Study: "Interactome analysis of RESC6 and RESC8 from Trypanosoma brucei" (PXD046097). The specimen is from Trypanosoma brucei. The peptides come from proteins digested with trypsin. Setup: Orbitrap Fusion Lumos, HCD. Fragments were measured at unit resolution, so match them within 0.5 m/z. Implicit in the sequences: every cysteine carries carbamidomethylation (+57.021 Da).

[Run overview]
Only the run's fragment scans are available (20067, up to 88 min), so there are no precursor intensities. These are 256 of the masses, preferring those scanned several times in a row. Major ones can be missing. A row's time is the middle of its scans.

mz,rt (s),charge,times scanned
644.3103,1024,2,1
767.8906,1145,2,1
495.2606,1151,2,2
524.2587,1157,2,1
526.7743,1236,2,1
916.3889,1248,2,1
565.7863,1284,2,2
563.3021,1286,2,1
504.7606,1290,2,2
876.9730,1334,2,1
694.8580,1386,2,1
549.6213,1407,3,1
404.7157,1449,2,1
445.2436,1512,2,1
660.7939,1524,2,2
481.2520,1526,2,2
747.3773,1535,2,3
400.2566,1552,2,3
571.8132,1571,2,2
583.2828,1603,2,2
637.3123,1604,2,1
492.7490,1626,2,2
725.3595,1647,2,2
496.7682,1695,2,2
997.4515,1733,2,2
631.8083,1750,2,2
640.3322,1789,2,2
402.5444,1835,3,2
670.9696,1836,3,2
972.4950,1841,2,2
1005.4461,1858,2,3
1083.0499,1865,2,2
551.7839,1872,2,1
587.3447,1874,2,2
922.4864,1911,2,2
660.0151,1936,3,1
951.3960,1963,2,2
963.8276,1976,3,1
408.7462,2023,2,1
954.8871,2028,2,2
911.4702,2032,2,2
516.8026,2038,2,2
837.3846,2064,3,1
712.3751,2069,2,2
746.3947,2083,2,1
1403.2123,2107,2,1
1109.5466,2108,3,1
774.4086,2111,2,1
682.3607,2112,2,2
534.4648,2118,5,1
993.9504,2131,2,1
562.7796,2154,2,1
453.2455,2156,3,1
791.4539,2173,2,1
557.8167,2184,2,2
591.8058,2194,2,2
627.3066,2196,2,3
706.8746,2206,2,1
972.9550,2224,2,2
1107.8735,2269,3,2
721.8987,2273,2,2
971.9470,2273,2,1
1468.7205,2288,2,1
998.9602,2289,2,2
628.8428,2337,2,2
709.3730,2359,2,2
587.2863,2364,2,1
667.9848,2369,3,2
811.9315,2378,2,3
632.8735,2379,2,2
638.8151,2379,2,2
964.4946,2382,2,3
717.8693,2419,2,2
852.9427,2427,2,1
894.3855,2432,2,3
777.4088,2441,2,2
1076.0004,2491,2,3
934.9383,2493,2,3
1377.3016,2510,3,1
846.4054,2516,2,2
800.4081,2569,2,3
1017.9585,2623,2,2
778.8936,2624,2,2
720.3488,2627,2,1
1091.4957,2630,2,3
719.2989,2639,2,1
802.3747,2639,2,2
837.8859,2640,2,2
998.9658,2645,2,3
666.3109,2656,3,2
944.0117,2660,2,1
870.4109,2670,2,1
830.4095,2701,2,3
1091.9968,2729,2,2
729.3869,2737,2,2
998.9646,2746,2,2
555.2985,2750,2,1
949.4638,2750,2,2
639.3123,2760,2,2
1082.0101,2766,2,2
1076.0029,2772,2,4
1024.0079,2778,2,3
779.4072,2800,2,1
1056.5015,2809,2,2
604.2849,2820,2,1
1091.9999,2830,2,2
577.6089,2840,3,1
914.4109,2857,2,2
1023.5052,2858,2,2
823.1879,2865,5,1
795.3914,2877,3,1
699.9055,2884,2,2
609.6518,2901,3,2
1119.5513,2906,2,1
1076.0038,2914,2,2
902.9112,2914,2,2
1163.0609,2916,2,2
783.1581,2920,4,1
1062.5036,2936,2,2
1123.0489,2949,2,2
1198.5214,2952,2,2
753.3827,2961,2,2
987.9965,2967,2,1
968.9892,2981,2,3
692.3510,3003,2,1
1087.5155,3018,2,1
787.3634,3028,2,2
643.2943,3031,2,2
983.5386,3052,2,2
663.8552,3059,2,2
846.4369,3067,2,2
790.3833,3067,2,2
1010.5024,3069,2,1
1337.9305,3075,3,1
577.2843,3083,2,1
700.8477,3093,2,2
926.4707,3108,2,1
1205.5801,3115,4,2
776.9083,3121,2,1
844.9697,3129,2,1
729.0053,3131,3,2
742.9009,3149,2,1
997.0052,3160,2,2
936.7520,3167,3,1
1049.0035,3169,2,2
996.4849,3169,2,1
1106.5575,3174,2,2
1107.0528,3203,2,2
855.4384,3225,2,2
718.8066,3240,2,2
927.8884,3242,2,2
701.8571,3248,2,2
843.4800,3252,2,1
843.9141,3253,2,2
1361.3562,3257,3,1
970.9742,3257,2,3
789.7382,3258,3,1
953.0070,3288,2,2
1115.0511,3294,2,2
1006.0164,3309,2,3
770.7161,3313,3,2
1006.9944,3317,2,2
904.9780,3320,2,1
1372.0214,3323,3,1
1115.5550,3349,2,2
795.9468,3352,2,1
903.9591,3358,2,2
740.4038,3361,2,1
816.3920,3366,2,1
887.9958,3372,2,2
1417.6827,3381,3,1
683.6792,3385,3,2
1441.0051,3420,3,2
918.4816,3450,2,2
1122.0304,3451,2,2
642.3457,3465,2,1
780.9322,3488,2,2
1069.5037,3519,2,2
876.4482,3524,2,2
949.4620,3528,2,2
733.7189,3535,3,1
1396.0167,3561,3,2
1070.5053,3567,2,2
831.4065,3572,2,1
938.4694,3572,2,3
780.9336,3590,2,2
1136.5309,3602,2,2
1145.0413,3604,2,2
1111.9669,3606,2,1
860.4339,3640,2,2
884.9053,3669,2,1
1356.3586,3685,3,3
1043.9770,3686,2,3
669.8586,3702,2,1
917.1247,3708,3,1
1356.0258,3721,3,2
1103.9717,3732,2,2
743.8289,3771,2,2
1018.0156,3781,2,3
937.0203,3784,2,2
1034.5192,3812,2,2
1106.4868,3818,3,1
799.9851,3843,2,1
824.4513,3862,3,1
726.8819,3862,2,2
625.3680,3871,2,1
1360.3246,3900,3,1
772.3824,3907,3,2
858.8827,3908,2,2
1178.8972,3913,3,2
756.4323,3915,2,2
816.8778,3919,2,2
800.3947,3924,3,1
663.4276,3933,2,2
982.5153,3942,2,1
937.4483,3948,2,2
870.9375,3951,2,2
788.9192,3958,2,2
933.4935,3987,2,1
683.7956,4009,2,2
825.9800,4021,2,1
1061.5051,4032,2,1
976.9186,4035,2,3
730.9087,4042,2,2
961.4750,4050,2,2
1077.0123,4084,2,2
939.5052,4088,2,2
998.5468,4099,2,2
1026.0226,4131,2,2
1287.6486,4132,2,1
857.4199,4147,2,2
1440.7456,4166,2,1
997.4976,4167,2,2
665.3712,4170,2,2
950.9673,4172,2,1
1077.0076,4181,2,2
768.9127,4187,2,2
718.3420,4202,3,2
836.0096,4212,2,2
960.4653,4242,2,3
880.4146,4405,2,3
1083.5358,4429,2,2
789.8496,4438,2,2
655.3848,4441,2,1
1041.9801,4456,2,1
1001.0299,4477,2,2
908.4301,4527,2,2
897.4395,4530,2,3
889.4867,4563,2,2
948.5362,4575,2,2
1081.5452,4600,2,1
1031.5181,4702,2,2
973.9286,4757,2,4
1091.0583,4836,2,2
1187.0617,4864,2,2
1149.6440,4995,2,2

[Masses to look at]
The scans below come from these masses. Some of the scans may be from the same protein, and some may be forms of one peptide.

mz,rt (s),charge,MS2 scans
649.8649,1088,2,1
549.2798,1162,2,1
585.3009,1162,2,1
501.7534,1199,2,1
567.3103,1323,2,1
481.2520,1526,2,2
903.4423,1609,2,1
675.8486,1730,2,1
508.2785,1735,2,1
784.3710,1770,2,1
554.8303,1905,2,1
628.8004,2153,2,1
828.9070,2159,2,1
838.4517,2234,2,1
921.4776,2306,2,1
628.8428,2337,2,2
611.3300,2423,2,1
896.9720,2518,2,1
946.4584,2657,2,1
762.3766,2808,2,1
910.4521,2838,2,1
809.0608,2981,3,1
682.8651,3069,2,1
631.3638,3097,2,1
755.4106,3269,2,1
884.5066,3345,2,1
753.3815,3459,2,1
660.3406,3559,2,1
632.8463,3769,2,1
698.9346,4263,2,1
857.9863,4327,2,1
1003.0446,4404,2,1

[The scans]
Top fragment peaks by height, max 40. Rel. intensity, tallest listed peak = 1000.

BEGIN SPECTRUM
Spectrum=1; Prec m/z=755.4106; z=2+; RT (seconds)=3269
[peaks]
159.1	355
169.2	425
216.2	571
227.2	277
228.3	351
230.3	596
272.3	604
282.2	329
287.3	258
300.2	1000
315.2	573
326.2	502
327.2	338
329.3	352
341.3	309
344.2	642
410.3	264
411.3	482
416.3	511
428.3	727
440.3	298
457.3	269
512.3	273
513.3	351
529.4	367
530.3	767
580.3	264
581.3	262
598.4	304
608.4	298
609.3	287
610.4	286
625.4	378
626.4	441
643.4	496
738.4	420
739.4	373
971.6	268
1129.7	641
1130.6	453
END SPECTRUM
Matched peaks: b3 (282.2), a5 (440.3), y8 (971.6), y10 (1129.7), y10 iso1 (1130.6)
Sequences that fit: {"LPAVSAGSTLQYFR": "strong"}

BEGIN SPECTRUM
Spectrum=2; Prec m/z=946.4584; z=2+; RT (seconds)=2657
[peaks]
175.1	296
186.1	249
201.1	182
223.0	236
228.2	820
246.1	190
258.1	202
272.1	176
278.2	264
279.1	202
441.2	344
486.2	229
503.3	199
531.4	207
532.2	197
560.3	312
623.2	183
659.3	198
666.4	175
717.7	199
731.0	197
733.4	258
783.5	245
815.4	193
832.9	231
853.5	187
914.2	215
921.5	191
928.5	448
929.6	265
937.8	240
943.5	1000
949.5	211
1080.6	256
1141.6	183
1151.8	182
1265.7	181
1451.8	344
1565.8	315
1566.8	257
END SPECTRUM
Matched peaks: b2 (228.2), y2 (278.2), y3 or b4 (441.2), y5 (733.4), y13++ (783.5), y14++ (832.9), a9 (921.5), y7 (943.5), b9 (949.5), y8 (1080.6), b11-H2O (1141.6), y10 (1265.7), y12 or b13 (1451.8), y13 (1565.8), y13 iso1 (1566.8)
Sequences that fit: {"INVNGENAHPLYEYMK": "very strong"}

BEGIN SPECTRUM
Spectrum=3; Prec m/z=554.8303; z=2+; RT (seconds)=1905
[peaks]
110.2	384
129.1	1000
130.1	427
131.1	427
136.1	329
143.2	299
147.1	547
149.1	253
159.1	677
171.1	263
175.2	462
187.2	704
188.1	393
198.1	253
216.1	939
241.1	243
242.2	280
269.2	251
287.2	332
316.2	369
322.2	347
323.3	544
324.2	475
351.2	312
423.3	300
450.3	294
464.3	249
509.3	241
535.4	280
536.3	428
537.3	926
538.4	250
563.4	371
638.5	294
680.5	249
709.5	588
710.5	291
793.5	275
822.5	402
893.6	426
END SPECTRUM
Matched peaks: immonium H (110.2), y1-H2O (129.1), y1 (147.1), b2-H2O (198.1), b2 (216.1), y2-H2O (242.2), b3-H2O (269.2), b3 (287.2), y6 (638.5), y7 (709.5), y7 iso1 (710.5), y8 (822.5), y9 (893.6)
Sequences that fit: {"NTALAAAHVIK": "very strong"}

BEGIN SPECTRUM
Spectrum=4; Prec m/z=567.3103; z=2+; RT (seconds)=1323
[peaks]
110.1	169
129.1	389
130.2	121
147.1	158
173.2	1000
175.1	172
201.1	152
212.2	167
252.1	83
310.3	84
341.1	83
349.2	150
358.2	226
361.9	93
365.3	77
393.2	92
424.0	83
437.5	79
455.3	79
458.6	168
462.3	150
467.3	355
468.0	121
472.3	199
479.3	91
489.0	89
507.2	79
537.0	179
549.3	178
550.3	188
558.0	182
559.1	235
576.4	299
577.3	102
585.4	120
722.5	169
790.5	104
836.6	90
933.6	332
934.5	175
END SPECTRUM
Matched peaks: immonium H (110.1), y1-H2O (129.1), y1 (147.1), a2 (173.2), b2 (201.1), y3-NH3 (341.1), y3 (358.2), y6++ (361.9), b8++ (437.5), y4-NH3 (455.3), y8++ (467.3), y4 (472.3), b5 (549.3), y5 (585.4), y6 (722.5), y7 (836.6), y8 (933.6), y8 iso1 (934.5)
Sequences that fit: {"TVPNHLNPNK": "very strong"}

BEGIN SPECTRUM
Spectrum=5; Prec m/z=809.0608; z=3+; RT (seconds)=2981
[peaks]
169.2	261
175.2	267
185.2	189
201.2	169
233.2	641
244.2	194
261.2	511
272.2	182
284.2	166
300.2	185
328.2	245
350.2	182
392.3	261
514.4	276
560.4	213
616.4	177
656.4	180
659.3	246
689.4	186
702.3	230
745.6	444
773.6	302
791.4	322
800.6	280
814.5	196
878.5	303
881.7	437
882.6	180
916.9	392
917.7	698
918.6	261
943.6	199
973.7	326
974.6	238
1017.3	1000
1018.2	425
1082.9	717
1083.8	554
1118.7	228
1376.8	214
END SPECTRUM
Matched peaks: y1 (175.2), a2 (233.2), b2 (261.2), b3 (392.3), y5 (616.4), y6 (745.6), y13++ (773.6), y15++ (881.7), y16++ (916.9), y8 or y17++ (973.7), y18++ (1017.3), y19++ (1082.9)
Sequences that fit: {"M(+15.99)LMSLASETENVELDEGEVRR at M+1": "strong"}

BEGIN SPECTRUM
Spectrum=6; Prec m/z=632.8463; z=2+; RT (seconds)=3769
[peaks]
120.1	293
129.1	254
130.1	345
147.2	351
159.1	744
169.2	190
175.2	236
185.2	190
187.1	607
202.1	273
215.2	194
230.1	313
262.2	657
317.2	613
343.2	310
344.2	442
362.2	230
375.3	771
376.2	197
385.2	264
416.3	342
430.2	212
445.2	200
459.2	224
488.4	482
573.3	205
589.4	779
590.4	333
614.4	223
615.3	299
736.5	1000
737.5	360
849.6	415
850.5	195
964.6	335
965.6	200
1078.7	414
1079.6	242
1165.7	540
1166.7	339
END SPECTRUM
Matched peaks: immonium F (120.1), y1-H2O (129.1), y1 (147.2), a2 (159.1), b2-H2O (169.2), b2 (187.1), y2 (262.2), y3 (375.3), y3 iso1 (376.2), b4 (416.3), y4 (488.4), y5 (589.4), y5 iso1 (590.4), y6 (736.5), y6 iso1 (737.5), y7 (849.6), y7 iso1 (850.5), y8 (964.6), y8 iso1 (965.6), y9 (1078.7), y9 iso1 (1079.6), y10 (1165.7), y10 iso1 (1166.7)
Sequences that fit: {"VSNDLFTILDK": "very strong"}

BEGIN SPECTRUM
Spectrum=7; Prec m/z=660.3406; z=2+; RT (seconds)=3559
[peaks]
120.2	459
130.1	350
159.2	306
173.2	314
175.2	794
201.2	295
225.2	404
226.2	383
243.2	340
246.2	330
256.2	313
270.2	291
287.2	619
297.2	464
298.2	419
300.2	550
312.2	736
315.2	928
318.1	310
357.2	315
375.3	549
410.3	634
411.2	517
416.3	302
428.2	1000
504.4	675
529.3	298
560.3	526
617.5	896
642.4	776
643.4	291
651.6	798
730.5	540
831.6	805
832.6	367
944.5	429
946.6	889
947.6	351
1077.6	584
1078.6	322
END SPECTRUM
Matched peaks: y1 (175.2), b2-H2O (225.2), b2 (243.2), y2-H2O (270.2), b3-NH3 (357.2), y3 (375.3), y7++ (416.3), y4 (504.4), y5 (617.5), prec-H2O++ (651.6), y6 (730.5), y7 (831.6), y7 iso1 (832.6), y8 (946.6), y8 iso1 (947.6), y9 (1077.6), y9 iso1 (1078.6)
Sequences that fit: {"QNMDTLLESLR": "very strong"}

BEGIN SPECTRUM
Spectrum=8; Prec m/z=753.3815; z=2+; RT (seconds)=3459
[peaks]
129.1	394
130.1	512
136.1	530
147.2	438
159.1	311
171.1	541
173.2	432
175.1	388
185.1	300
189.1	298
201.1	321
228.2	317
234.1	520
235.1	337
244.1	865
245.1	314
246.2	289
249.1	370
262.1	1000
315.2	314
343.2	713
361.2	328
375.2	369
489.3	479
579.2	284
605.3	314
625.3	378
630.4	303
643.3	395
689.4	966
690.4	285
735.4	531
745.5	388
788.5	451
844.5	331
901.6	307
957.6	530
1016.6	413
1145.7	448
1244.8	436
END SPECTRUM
Matched peaks: y1-H2O (129.1), y1 (147.2), a2 (234.1), b2-H2O (244.1), b2 or y2 (262.1), b3-H2O (343.2), b3 (361.2), y3 (375.2), y4 (489.3), b5 (605.3), y6 (689.4), y6 iso1 (690.4), y7 (788.5), y8 (901.6), y9 (1016.6), y10 (1145.7), y11 (1244.8)
Sequences that fit: {"CTVEDLVSLNIDK": "very strong"}

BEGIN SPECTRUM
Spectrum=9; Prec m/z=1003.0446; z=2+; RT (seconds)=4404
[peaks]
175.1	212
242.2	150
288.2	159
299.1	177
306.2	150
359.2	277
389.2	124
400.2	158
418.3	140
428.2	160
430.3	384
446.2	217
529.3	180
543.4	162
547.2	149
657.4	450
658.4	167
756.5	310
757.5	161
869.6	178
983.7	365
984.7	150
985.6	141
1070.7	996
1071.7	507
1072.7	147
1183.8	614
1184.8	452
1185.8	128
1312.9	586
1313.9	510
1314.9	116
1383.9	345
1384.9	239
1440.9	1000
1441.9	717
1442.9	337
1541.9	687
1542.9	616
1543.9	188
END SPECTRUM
Matched peaks: y1 (175.1), b3-H2O (242.2), y2 (288.2), b4-H2O (299.1), y3 (359.2), y4 (430.3), b5-H2O (446.2), y5 (543.4), b6-H2O (547.2), y6 (657.4), y6 iso1 (658.4), y7 (756.5), y7 iso1 (757.5), y8 (869.6), y9 (983.7), y9 iso1 (984.7), y10 (1070.7), y10 iso1 (1071.7), y11 (1183.8), y11 iso1 (1184.8), y12 (1312.9), y12 iso1 (1313.9), y13 (1383.9), y13 iso1 (1384.9), y14 (1440.9), y14 iso1 (1441.9), y15 (1541.9), y15 iso1 (1542.9)
Sequences that fit: {"GTTGFTGAELSNLVNIAAIR": "very strong"}

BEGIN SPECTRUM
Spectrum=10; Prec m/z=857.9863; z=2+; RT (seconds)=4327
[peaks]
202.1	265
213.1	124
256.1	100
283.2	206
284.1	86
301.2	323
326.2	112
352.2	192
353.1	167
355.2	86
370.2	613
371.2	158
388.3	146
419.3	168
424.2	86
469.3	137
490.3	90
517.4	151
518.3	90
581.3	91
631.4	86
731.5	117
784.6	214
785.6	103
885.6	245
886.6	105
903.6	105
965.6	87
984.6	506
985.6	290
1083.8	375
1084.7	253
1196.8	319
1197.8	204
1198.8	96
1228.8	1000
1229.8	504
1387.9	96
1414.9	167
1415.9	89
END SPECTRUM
Matched peaks: b2 (202.1), b3-H2O (283.2), b3 (301.2), b4-H2O (370.2), b4 (388.3), b5-H2O (469.3), y5 (517.4), y7 (731.5), y8-H2O (784.6), y9-H2O (885.6), y9 (903.6), b10 (984.6), b10 iso1 (985.6), y12 (1228.8), y12 iso1 (1229.8), y14 (1414.9), y14 iso1 (1415.9)
Sequences that fit: {"NSVSVPDITATLGTLVK": "strong"}

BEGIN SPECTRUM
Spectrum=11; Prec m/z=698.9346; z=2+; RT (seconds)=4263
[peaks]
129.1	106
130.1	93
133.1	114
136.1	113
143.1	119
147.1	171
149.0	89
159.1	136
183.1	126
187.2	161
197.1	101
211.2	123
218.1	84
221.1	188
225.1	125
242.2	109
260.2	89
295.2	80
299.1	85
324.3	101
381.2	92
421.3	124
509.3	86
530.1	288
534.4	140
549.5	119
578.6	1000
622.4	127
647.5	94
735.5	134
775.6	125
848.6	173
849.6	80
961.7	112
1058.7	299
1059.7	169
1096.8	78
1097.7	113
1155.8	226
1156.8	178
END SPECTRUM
Matched peaks: y1-H2O (129.1), immonium Y (136.1), b2 (143.1), y1 (147.1), y2 (218.1), b3 (242.2), y3 (381.2), y4 (509.3), y9++ (530.1), b6 (549.5), y10++ (578.6), y5 (622.4), y6 (735.5), b8 (775.6), y7 (848.6), y7 iso1 (849.6), y8 (961.7), y9 (1058.7), y9 iso1 (1059.7), y10 (1155.8), y10 iso1 (1156.8)
Sequences that fit: {"AAVPPLLILQYAK": "very strong"}

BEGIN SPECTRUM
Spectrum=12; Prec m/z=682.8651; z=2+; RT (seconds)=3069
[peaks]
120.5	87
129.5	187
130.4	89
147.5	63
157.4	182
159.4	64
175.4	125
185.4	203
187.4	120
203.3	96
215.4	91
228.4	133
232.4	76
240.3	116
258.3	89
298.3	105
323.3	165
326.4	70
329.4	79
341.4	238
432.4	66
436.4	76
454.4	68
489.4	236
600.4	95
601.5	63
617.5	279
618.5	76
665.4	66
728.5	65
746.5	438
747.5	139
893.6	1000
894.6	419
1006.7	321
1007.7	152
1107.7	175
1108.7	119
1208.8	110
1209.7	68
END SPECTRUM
Matched peaks: b2 or y1-H2O (157.4), y1 (175.4), y2 (232.4), b3-H2O (240.3), b3 (258.3), b4-H2O (341.4), y4 (432.4), b5-H2O (454.4), y5 (489.4), y6-NH3 (600.4), y6 (617.5), y6 iso1 (618.5), y7-H2O (728.5), y7 (746.5), y7 iso1 (747.5), y8 (893.6), y8 iso1 (894.6), y9 (1006.7), y9 iso1 (1007.7), y10 (1107.7), y10 iso1 (1108.7), y11 (1208.8), y11 iso1 (1209.7)
Sequences that fit: {"GVTTLFEQGSLGR": "very strong"}

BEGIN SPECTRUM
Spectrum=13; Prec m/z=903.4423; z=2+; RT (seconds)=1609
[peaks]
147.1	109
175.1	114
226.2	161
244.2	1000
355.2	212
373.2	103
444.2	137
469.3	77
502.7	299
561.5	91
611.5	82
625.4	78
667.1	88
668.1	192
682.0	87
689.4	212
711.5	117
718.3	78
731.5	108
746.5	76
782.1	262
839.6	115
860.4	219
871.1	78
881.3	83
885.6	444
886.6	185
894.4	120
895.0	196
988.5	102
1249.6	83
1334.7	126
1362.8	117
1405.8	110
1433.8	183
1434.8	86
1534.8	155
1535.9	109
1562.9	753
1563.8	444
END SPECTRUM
Matched peaks: y1 (147.1), y2-H2O (226.2), y2 (244.2), y3-H2O (355.2), y3 (373.2), y4 (444.2), b11++ (625.4), y12++ (667.1), b12++ (682.0), y13++ (731.5), b14++ (782.1), b7 (860.4), prec-H2O++ (894.4), b8 (988.5), b11 (1249.6), a12 (1334.7), b12 (1362.8), a13 (1405.8), b13 (1433.8), b13 iso1 (1434.8), a14 (1534.8), b14 (1562.9), b14 iso1 (1563.8)
Sequences that fit: {"TNEERDDKGGFIAEPK": "very strong"}

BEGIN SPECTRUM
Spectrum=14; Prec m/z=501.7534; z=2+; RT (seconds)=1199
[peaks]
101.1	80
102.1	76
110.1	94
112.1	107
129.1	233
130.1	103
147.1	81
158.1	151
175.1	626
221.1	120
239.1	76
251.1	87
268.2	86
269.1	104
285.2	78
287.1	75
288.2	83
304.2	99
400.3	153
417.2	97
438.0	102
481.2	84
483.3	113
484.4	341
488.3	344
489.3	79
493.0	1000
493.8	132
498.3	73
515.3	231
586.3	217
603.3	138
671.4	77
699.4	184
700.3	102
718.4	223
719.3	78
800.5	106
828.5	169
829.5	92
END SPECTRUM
Matched peaks: a1 (101.1), y1-NH3 (158.1), y1 (175.1), b2-NH3 (268.2), b2 (285.2), y2-NH3 (287.1), y2 (304.2), b3 or y3-NH3 (400.3), y3 (417.2), y7++ (438.0), y4 (488.3), y4 iso1 (489.3), prec-H2O++ (493.0), b4-NH3 (498.3), b4 (515.3), b5 (586.3), y5 (603.3), a6 (671.4), b6 (699.4), y6 (718.4), y6 iso1 (719.3), b7 (828.5), b7 iso1 (829.5)
Sequences that fit: {"QRDDALER": "very strong"}

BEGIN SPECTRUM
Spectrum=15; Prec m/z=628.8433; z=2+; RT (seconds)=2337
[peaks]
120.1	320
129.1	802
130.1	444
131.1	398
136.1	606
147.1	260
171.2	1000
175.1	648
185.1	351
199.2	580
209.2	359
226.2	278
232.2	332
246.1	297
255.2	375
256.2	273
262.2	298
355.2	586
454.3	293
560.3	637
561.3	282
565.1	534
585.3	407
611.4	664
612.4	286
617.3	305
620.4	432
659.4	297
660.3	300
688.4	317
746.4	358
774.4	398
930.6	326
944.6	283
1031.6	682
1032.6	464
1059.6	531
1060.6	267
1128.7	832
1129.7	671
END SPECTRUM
Matched peaks: y1 (175.1), b2-NH3 (209.2), b2 (226.2), y2 (232.2), y10++ (565.1), y5 (660.3), y6 (774.4), y8 (944.6), y9 (1031.6), y9 iso1 (1032.6), y10 (1128.7), y10 iso1 (1129.7)
Sequences that fit: {"KPSAVNWIEGR": "very strong"}

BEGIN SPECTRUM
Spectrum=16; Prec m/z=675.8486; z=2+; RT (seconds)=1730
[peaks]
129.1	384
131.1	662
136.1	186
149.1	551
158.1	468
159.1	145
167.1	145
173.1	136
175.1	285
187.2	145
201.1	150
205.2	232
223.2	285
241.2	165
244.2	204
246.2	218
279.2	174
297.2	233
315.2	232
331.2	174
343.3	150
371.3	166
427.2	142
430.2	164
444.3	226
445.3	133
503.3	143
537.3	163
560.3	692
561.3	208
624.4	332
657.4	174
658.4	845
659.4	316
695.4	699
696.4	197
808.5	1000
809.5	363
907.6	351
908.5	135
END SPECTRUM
Matched peaks: y1-NH3 (158.1), a2 (173.1), y1 (175.1), b2 (201.1), b3-H2O (297.2), b3 (315.2), b4-NH3 (427.2), b4 (444.3), y5 (537.3), y6 (624.4), y7 (695.4), y7 iso1 (696.4), y8 (808.5), y8 iso1 (809.5), y9 (907.6), y9 iso1 (908.5)
Sequences that fit: {"LSNEVIASSSSTR": "very strong"}

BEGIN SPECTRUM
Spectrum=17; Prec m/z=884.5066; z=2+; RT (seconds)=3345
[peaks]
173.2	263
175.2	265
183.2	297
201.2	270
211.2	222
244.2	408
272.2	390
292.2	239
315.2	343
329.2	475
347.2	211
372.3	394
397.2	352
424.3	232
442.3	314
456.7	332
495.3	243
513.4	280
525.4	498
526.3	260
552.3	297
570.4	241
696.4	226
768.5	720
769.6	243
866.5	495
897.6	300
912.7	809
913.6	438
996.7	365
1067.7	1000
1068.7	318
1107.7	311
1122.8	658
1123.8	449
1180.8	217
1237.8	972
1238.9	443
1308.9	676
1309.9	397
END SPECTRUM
Matched peaks: y2 (244.2), b3-H2O (272.2), b4-H2O (329.2), b4 (347.2), y3 (372.3), b5-H2O (442.3), b6-H2O (513.4), b7-H2O (570.4), y6 (768.5), y6 iso1 (769.6), y7 (897.6), y8 (996.7), y9 (1067.7), y9 iso1 (1068.7), y10 (1180.8), y11 (1237.8), y11 iso1 (1238.9), y12 (1308.9), y12 iso1 (1309.9)
Sequences that fit: {"STTGLAGIAVEPLWKPK": "very strong"}

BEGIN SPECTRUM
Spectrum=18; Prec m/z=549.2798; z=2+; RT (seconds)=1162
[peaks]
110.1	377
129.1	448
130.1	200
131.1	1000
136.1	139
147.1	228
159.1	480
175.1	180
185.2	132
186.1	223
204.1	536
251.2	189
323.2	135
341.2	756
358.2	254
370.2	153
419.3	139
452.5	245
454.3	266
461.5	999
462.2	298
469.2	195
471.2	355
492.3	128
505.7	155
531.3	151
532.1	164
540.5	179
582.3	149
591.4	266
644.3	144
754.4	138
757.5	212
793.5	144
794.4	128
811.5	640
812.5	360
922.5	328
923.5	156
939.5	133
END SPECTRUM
Matched peaks: immonium H (110.1), y1-H2O (129.1), a2 (131.1), immonium Y (136.1), y1 (147.1), b2 (159.1), y2-H2O (186.1), y2 (204.1), y3-H2O (323.2), y3 (341.2), y4 (454.3), prec-H2O++ (540.5), y5 (591.4), b6 (644.3), y6 (754.4), b7 (757.5), y7-H2O (793.5), y7 (811.5), y7 iso1 (812.5), y8-NH3 (922.5), y8-NH3 iso1 (923.5), y8 (939.5)
Sequences that fit: {"SAQGYHLHGK": "very strong"}

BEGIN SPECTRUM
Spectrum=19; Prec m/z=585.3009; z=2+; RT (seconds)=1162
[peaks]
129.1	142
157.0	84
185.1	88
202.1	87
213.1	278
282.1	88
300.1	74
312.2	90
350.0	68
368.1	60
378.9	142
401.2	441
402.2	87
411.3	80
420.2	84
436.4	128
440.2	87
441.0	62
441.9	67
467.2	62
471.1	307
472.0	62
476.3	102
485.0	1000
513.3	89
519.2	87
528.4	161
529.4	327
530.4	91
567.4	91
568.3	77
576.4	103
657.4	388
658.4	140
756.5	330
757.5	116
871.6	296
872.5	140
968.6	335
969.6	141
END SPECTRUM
Matched peaks: b3-NH3 (185.1), b3 (202.1), y6++ (378.9), y3 (401.2), y3 iso1 (402.2), y7++ (436.4), y8++ (485.0), b6 (513.3), y9++ (528.4), y4 (529.4), y4 iso1 (530.4), prec-H2O++ (576.4), y5 (657.4), y5 iso1 (658.4), y6 (756.5), y6 iso1 (757.5), y7 (871.6), y7 iso1 (872.5), y8 (968.6), y8 iso1 (969.6)
Sequences that fit: {"GGSPDVQKPRE": "very strong"}

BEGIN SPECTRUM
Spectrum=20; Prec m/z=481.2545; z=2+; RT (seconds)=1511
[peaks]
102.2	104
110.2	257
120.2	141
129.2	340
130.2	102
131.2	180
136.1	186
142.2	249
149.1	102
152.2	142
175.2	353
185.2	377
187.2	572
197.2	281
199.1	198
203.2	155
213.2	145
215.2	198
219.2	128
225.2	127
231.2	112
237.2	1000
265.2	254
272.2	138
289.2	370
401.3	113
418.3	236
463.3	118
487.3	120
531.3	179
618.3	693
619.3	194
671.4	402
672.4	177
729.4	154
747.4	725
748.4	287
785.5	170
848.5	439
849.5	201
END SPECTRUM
Matched peaks: y1 (175.2), a2 (187.2), b2-H2O (197.2), b2 (215.2), y2-NH3 (272.2), y2 (289.2), y3-NH3 (401.3), y3 (418.3), y4 (531.3), y5 (618.3), y5 iso1 (619.3), y6-H2O (729.4), y6 (747.4), y6 iso1 (748.4), y7 (848.5), y7 iso1 (849.5)
Sequences that fit: {"LTESIENR": "very strong"}

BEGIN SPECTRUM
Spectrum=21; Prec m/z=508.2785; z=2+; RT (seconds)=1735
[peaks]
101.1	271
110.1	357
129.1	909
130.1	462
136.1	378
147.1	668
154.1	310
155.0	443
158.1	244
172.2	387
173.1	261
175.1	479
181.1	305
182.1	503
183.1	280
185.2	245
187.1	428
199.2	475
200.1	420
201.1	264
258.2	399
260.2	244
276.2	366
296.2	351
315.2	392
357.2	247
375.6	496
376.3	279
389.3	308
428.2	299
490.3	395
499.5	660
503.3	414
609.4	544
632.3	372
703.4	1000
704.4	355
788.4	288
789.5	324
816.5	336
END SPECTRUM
Matched peaks: a1 (101.1), y1-H2O (129.1), y1 (147.1), a2 (172.2), b2-H2O (182.1), y2 (276.2), b3-NH3 (296.2), y3 (389.3), prec-H2O++ (499.5), y4 (503.3), b6-H2O (609.4), y5 (632.3), y6 (703.4), y6 iso1 (704.4), y7 (816.5)
Sequences that fit: {"QAIAENLEK": "very strong"}

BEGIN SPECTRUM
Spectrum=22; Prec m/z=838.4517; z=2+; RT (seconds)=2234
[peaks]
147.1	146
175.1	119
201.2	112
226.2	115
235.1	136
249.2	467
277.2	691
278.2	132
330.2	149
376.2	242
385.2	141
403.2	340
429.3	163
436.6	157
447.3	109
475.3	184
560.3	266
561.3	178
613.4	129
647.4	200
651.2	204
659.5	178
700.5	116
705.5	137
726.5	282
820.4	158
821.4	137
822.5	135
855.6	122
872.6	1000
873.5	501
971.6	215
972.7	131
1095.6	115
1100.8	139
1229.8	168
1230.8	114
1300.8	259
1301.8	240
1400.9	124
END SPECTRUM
Matched peaks: y1 (147.1), a2 (249.2), b2 (277.2), b3 (376.2), b4-H2O (429.3), b4 (447.3), y4 (475.3), y6 (647.4), y12++ (651.2), b6 (705.5), y8-NH3 (855.6), y8 (872.6), y8 iso1 (873.5), y9 (971.6), y9 iso1 (972.7), y10 (1100.8), y11 (1229.8), y11 iso1 (1230.8), y12 (1300.8), y12 iso1 (1301.8)
Sequences that fit: {"LYVAEEVPKGDTNIK": "very strong"}

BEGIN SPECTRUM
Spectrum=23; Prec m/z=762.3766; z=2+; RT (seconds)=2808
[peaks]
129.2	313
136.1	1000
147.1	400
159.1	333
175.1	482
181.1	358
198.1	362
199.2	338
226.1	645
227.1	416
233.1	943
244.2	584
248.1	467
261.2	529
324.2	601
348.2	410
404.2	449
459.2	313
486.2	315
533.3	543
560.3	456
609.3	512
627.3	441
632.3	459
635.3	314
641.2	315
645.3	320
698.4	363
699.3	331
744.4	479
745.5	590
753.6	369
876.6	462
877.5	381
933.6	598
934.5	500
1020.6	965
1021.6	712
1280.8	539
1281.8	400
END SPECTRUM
Matched peaks: y1-H2O (129.2), immonium Y (136.1), y1 (147.1), b2-H2O (226.1), b2 (244.2), y2 (248.1), b3-NH3 (324.2), y4 (404.2), b4-H2O (486.2), y5 (533.3), y6 (632.3), y13++ (698.4), b7 (745.5), prec-H2O++ (753.6), y8 (876.6), y9 (933.6), y10 (1020.6), y10 iso1 (1021.6), y12 (1280.8), y12 iso1 (1281.8)
Sequences that fit: {"QDPYSGPFVEGVTK": "very strong"}

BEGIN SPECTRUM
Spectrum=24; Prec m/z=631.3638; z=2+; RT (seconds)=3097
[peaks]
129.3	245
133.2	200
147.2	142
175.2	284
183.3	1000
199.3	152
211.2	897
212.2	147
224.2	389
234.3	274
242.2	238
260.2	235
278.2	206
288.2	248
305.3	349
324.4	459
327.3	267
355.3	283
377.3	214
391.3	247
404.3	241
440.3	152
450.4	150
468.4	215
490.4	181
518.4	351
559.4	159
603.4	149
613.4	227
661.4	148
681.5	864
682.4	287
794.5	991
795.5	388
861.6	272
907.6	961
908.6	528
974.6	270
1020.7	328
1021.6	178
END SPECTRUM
Matched peaks: y1-H2O (129.3), y1 (147.2), b3-H2O (224.2), y2 (234.3), b3 (242.2), y3-NH3 (288.2), y3 (305.3), a4 (327.3), b4 (355.3), y4 (404.3), a5 (440.3), b5-H2O (450.4), b5 (468.4), y5 (518.4), y10++ (559.4), y6 (681.5), y6 iso1 (682.4), y7 (794.5), y7 iso1 (795.5), y8 (907.6), y8 iso1 (908.6), y9 (1020.7), y9 iso1 (1021.6)
Sequences that fit: {"GSPLLIYNVASK": "very strong"}

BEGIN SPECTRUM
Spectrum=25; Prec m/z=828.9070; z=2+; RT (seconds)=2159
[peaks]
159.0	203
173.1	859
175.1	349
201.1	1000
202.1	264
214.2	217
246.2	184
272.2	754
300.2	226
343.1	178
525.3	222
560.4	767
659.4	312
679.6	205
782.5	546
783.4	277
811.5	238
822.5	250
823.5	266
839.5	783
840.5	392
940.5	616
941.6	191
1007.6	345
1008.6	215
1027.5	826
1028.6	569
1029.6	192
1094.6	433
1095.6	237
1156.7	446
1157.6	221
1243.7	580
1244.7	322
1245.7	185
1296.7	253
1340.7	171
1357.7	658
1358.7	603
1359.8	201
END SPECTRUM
Matched peaks: a2 (173.1), y1 (175.1), b2 (201.1), y2 (272.2), b3 (300.2), y5 (525.3), y13++ (679.6), y7 (782.5), y7 iso1 (783.4), y8-NH3 (822.5), y8 (839.5), y8 iso1 (840.5), y9 (940.5), y9 iso1 (941.6), y10 (1027.5), y10 iso1 (1028.6), y11 (1156.7), y11 iso1 (1157.6), y12 (1243.7), y12 iso1 (1244.7), y13-NH3 (1340.7), y13 (1357.7), y13 iso1 (1358.7)
Sequences that fit: {"SLVNSESTGPCGPVPR": "very strong"}

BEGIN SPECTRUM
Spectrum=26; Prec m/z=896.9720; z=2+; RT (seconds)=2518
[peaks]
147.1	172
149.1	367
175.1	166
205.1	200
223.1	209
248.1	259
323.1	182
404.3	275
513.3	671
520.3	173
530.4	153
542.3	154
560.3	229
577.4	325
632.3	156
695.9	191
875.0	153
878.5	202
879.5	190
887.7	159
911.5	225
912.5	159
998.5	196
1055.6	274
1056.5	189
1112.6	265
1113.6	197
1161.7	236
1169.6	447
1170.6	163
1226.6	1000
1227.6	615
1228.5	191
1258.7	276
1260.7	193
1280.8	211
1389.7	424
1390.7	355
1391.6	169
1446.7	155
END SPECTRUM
Compared with scan 23, this peptide measures about 269.19 Da heavier. The peaks in common include scan 23's y1, y2, y4, y6 and y12. Moved by the same mass: scan 23's b2 to 513.3 (b4 here).
Matched peaks: y1 (147.1), y2 (248.1), y4 (404.3), b4 (513.3), y6 (632.3), b10 (1161.7), b11 (1260.7), y12 (1280.8), b12 (1389.7), b12 iso1 (1390.7), b13 (1446.7)
Sequences that fit: {"IRQDPYSGPFVEGVTK": "strong"}

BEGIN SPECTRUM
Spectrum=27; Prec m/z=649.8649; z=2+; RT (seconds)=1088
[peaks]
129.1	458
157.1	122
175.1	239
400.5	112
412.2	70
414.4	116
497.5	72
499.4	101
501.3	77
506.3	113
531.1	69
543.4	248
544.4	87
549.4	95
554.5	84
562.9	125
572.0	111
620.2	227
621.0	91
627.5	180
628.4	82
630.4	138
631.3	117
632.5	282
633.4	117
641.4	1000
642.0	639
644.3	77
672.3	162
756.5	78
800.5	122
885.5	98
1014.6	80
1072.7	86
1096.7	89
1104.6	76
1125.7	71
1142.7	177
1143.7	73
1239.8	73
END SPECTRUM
Matched peaks: a1 (129.1), y1-H2O (157.1), y1 (175.1), b3 (414.4), y4 (499.4), b8++ (506.3), b4 (543.4), b4 iso1 (544.4), b9++ or y9-H2O++ (562.9), y9++ (572.0), y5 (627.5), y5 iso1 (628.4), a5 (644.3), b5 (672.3), y6 (756.5), b6 (800.5), y7 (885.5), y8 (1014.6), y9-NH3 (1125.7), y9 (1142.7), y9 iso1 (1143.7)
Sequences that fit: {"RKEEEKPNIR": "very strong"}

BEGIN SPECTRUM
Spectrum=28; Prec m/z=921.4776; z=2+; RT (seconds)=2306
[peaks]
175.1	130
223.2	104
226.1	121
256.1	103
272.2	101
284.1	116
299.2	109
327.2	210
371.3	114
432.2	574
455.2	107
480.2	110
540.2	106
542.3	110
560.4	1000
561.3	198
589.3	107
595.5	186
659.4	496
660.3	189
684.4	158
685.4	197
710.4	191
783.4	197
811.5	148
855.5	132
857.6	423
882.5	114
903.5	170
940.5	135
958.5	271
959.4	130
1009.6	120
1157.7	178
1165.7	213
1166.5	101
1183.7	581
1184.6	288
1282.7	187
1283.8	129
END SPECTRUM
Matched peaks: no ion series assigned
Sequences that fit: none found

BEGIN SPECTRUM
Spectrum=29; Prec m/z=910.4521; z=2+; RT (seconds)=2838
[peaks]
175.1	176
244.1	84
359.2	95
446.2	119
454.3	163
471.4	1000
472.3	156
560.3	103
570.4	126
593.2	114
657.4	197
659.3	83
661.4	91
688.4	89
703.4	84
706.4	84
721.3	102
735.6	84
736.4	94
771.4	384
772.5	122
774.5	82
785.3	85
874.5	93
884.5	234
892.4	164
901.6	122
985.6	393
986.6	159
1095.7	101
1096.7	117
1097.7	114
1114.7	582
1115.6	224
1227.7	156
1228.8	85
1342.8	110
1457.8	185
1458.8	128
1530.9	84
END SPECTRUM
Matched peaks: y1 (175.1), y4-NH3 (454.3), y4 (471.4), y4 iso1 (472.3), y5 (570.4), b5 (593.2), y6 (657.4), b6-H2O (688.4), b6 (706.4), y7 (771.4), y7 iso1 (772.5), y8 (884.5), prec-H2O++ (901.6), y9 (985.6), y9 iso1 (986.6), y10-H2O (1096.7), y10 (1114.7), y10 iso1 (1115.6), y11 (1227.7), y11 iso1 (1228.8), y12 (1342.8), y13 (1457.8), y13 iso1 (1458.8)
Sequences that fit: {"FSQDDIETLNSVPQAR": "very strong"}

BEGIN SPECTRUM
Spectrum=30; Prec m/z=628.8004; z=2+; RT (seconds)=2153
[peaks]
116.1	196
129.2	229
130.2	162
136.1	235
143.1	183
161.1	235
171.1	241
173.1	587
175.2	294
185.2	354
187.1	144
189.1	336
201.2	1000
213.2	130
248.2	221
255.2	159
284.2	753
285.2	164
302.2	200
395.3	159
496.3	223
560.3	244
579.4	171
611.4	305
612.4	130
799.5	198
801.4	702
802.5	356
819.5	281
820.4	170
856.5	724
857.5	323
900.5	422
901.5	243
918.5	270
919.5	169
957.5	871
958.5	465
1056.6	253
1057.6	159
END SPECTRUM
Matched peaks: immonium Y (136.1), a2 (173.1), y1 (175.2), b2 (201.2), y4 (579.4), y6 (799.5), y7 (856.5), y7 iso1 (857.5), y8 (957.5), y8 iso1 (958.5), y9 (1056.6), y9 iso1 (1057.6)
Sequences that fit: {"AEVTGGYFQER": "very strong"}

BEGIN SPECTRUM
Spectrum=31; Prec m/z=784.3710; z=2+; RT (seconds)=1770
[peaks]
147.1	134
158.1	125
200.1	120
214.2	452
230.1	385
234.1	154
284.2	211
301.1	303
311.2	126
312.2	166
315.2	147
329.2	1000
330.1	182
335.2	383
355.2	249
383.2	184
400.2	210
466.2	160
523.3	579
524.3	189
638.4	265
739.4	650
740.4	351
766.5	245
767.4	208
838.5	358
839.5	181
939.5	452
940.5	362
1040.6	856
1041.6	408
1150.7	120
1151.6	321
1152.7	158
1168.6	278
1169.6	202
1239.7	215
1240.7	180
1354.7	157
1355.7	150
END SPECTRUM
Matched peaks: y1 (147.1), b2 (214.2), y2 (234.1), a3 (301.1), b3-H2O (311.2), b3-NH3 (312.2), b3 (329.2), y3 (335.2), b4-NH3 (383.2), b4 (400.2), y4 (466.2), y5 (523.3), y5 iso1 (524.3), y6 (638.4), y7 (739.4), y7 iso1 (740.4), y8 (838.5), y8 iso1 (839.5), y9 (939.5), y10 (1040.6), y10 iso1 (1041.6), y11-H2O (1150.7), y11-NH3 (1151.6), y11-NH3 iso1 (1152.7), y11 (1168.6), y11 iso1 (1169.6), y12 (1239.7), y12 iso1 (1240.7), y13 (1354.7), y13 iso1 (1355.7)
Sequences that fit: {"VNDAQTTVTDGMTSK": "very strong"}

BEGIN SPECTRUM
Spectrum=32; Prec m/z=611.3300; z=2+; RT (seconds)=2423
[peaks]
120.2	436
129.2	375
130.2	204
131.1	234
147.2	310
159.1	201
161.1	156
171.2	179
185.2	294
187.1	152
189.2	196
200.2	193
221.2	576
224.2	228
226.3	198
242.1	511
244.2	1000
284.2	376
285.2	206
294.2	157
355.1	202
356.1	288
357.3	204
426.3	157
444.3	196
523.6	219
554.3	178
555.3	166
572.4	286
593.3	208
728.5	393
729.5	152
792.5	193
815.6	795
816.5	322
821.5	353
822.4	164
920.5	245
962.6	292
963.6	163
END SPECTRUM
Matched peaks: immonium F (120.2), y1-H2O (129.2), a2 (131.1), y1 (147.2), b2 (159.1), y2-H2O (226.3), b3-H2O (242.1), y2 (244.2), y4-H2O (426.3), y4 (444.3), y5-H2O (554.3), y5 (572.4), y7 (728.5), y7 iso1 (729.5), y8 (815.6), y8 iso1 (816.5), y9 (962.6), y9 iso1 (963.6)
Sequences that fit: {"ASTFSGVQSLPK": "very strong"}

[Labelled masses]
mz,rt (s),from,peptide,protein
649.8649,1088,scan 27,RKEEEKPNIR,Tb08.26A17.630
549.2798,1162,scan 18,SAQGYHLHGK,Mitochondrial RNA binding protein 1 (Q386Y3)
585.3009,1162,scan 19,GGSPDVQKPRE,Methyltransferase type 11 domain-containing protein (Q38D36)
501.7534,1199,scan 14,QRDDALER,Tb08.26A17.630
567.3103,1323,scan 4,TVPNHLNPNK,Tb08.26A17.630
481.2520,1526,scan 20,LTESIENR,Tb08.26A17.630
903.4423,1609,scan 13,TNEERDDKGGFIAEPK,Tb08.26A17.630
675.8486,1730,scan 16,LSNEVIASSSSTR,Tb04.29M18.620
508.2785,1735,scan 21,QAIAENLEK,Tb08.26A17.630
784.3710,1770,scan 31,VNDAQTTVTDGMTSK,Tb08.26A17.630
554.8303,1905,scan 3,NTALAAAHVIK,Tb05.27M3.474
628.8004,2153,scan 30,AEVTGGYFQER,Tb08.26A17.630
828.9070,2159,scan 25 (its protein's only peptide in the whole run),SLVNSESTGPCGPVPR,Tb07.26A24.970 (rests on one peptide)
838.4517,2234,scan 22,LYVAEEVPKGDTNIK,"Acetyltransferase, putative (Q4GYC9)"
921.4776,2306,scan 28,not assigned,-
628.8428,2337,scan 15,KPSAVNWIEGR,Tb06.26G9.610
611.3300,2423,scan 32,ASTFSGVQSLPK,Mitochondrial RNA binding protein 1 (Q386Y3)
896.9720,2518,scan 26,IRQDPYSGPFVEGVTK,Tb08.26A17.630
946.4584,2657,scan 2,INVNGENAHPLYEYMK,Tb07.27M11.290
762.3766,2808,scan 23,QDPYSGPFVEGVTK,Tb08.26A17.630
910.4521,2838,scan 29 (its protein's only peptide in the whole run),FSQDDIETLNSVPQAR,Uncharacterized protein (Q584C9) (rests on one peptide)
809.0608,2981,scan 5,M(+15.99)LMSLASETENVELDEGEVRR at M+1,"Acetyltransferase, putative (Q4GYC9)"
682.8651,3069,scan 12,GVTTLFEQGSLGR,"Acetyltransferase, putative (Q4GYC9)"
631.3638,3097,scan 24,GSPLLIYNVASK,Tb07.27M11.290
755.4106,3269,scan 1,LPAVSAGSTLQYFR,Tb05.27M3.474
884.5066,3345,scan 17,STTGLAGIAVEPLWKPK,Uncharacterized protein (Q38BI7)
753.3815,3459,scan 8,CTVEDLVSLNIDK,Tb06.26G9.610
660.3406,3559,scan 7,QNMDTLLESLR,Tb08.26A17.630
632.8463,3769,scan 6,VSNDLFTILDK,Tb08.26A17.630
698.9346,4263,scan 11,AAVPPLLILQYAK,Tb05.27M3.474
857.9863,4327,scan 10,NSVSVPDITATLGTLVK,Tb05.27M3.474
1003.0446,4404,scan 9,GTTGFTGAELSNLVNIAAIR,"Mitochondrial ATP-dependent zinc metallopeptidase, putative (Q38AK2)"

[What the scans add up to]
- Scans 1, 3, 10 and 11: 4 peptides of Uncharacterized protein (Tb05.27M3.474, Q57Z60). These scans cover residues 734-750, 3153-3166, 4125-4137 and 4334-4344 of its 4692 residues.
- Scans 2 and 24: 2 peptides of Glutathione peroxidase (Tb07.27M11.290, D6XK32). These scans cover residues 35-46 and 108-123 of its 176 residues.
- Scans 4, 6, 7, 13, 14, 20, 21, 23, 26, 27, 30 and 31: 12 peptides of Kinesin-like protein (Tb08.26A17.630, Q57XC6). These scans cover residues 3-18, 43-52, 222-232, 234-243, 280-295, 411-421, 482-496, 509-519, 522-530, 598-605 and 664-671 of its 750 residues.
- Scans 5, 12 and 22: 3 peptides of Acetyltransferase, putative (TB927.1.4490, Q4GYC9). These scans cover residues 21-69 of its 172 residues.
- Scans 8 and 15: 2 peptides of 3-hydroxy-3-methylglutaryl coenzyme A reductase (Tb06.26G9.610, Q587C0). These scans cover residues 256-266 and 287-299 of its 434 residues.
- Scans 18 and 32: 2 peptides of Mitochondrial RNA binding protein 1 (Tb11.55.0009, Q386Y3). These scans cover residues 20-31 and 121-130 of its 206 residues.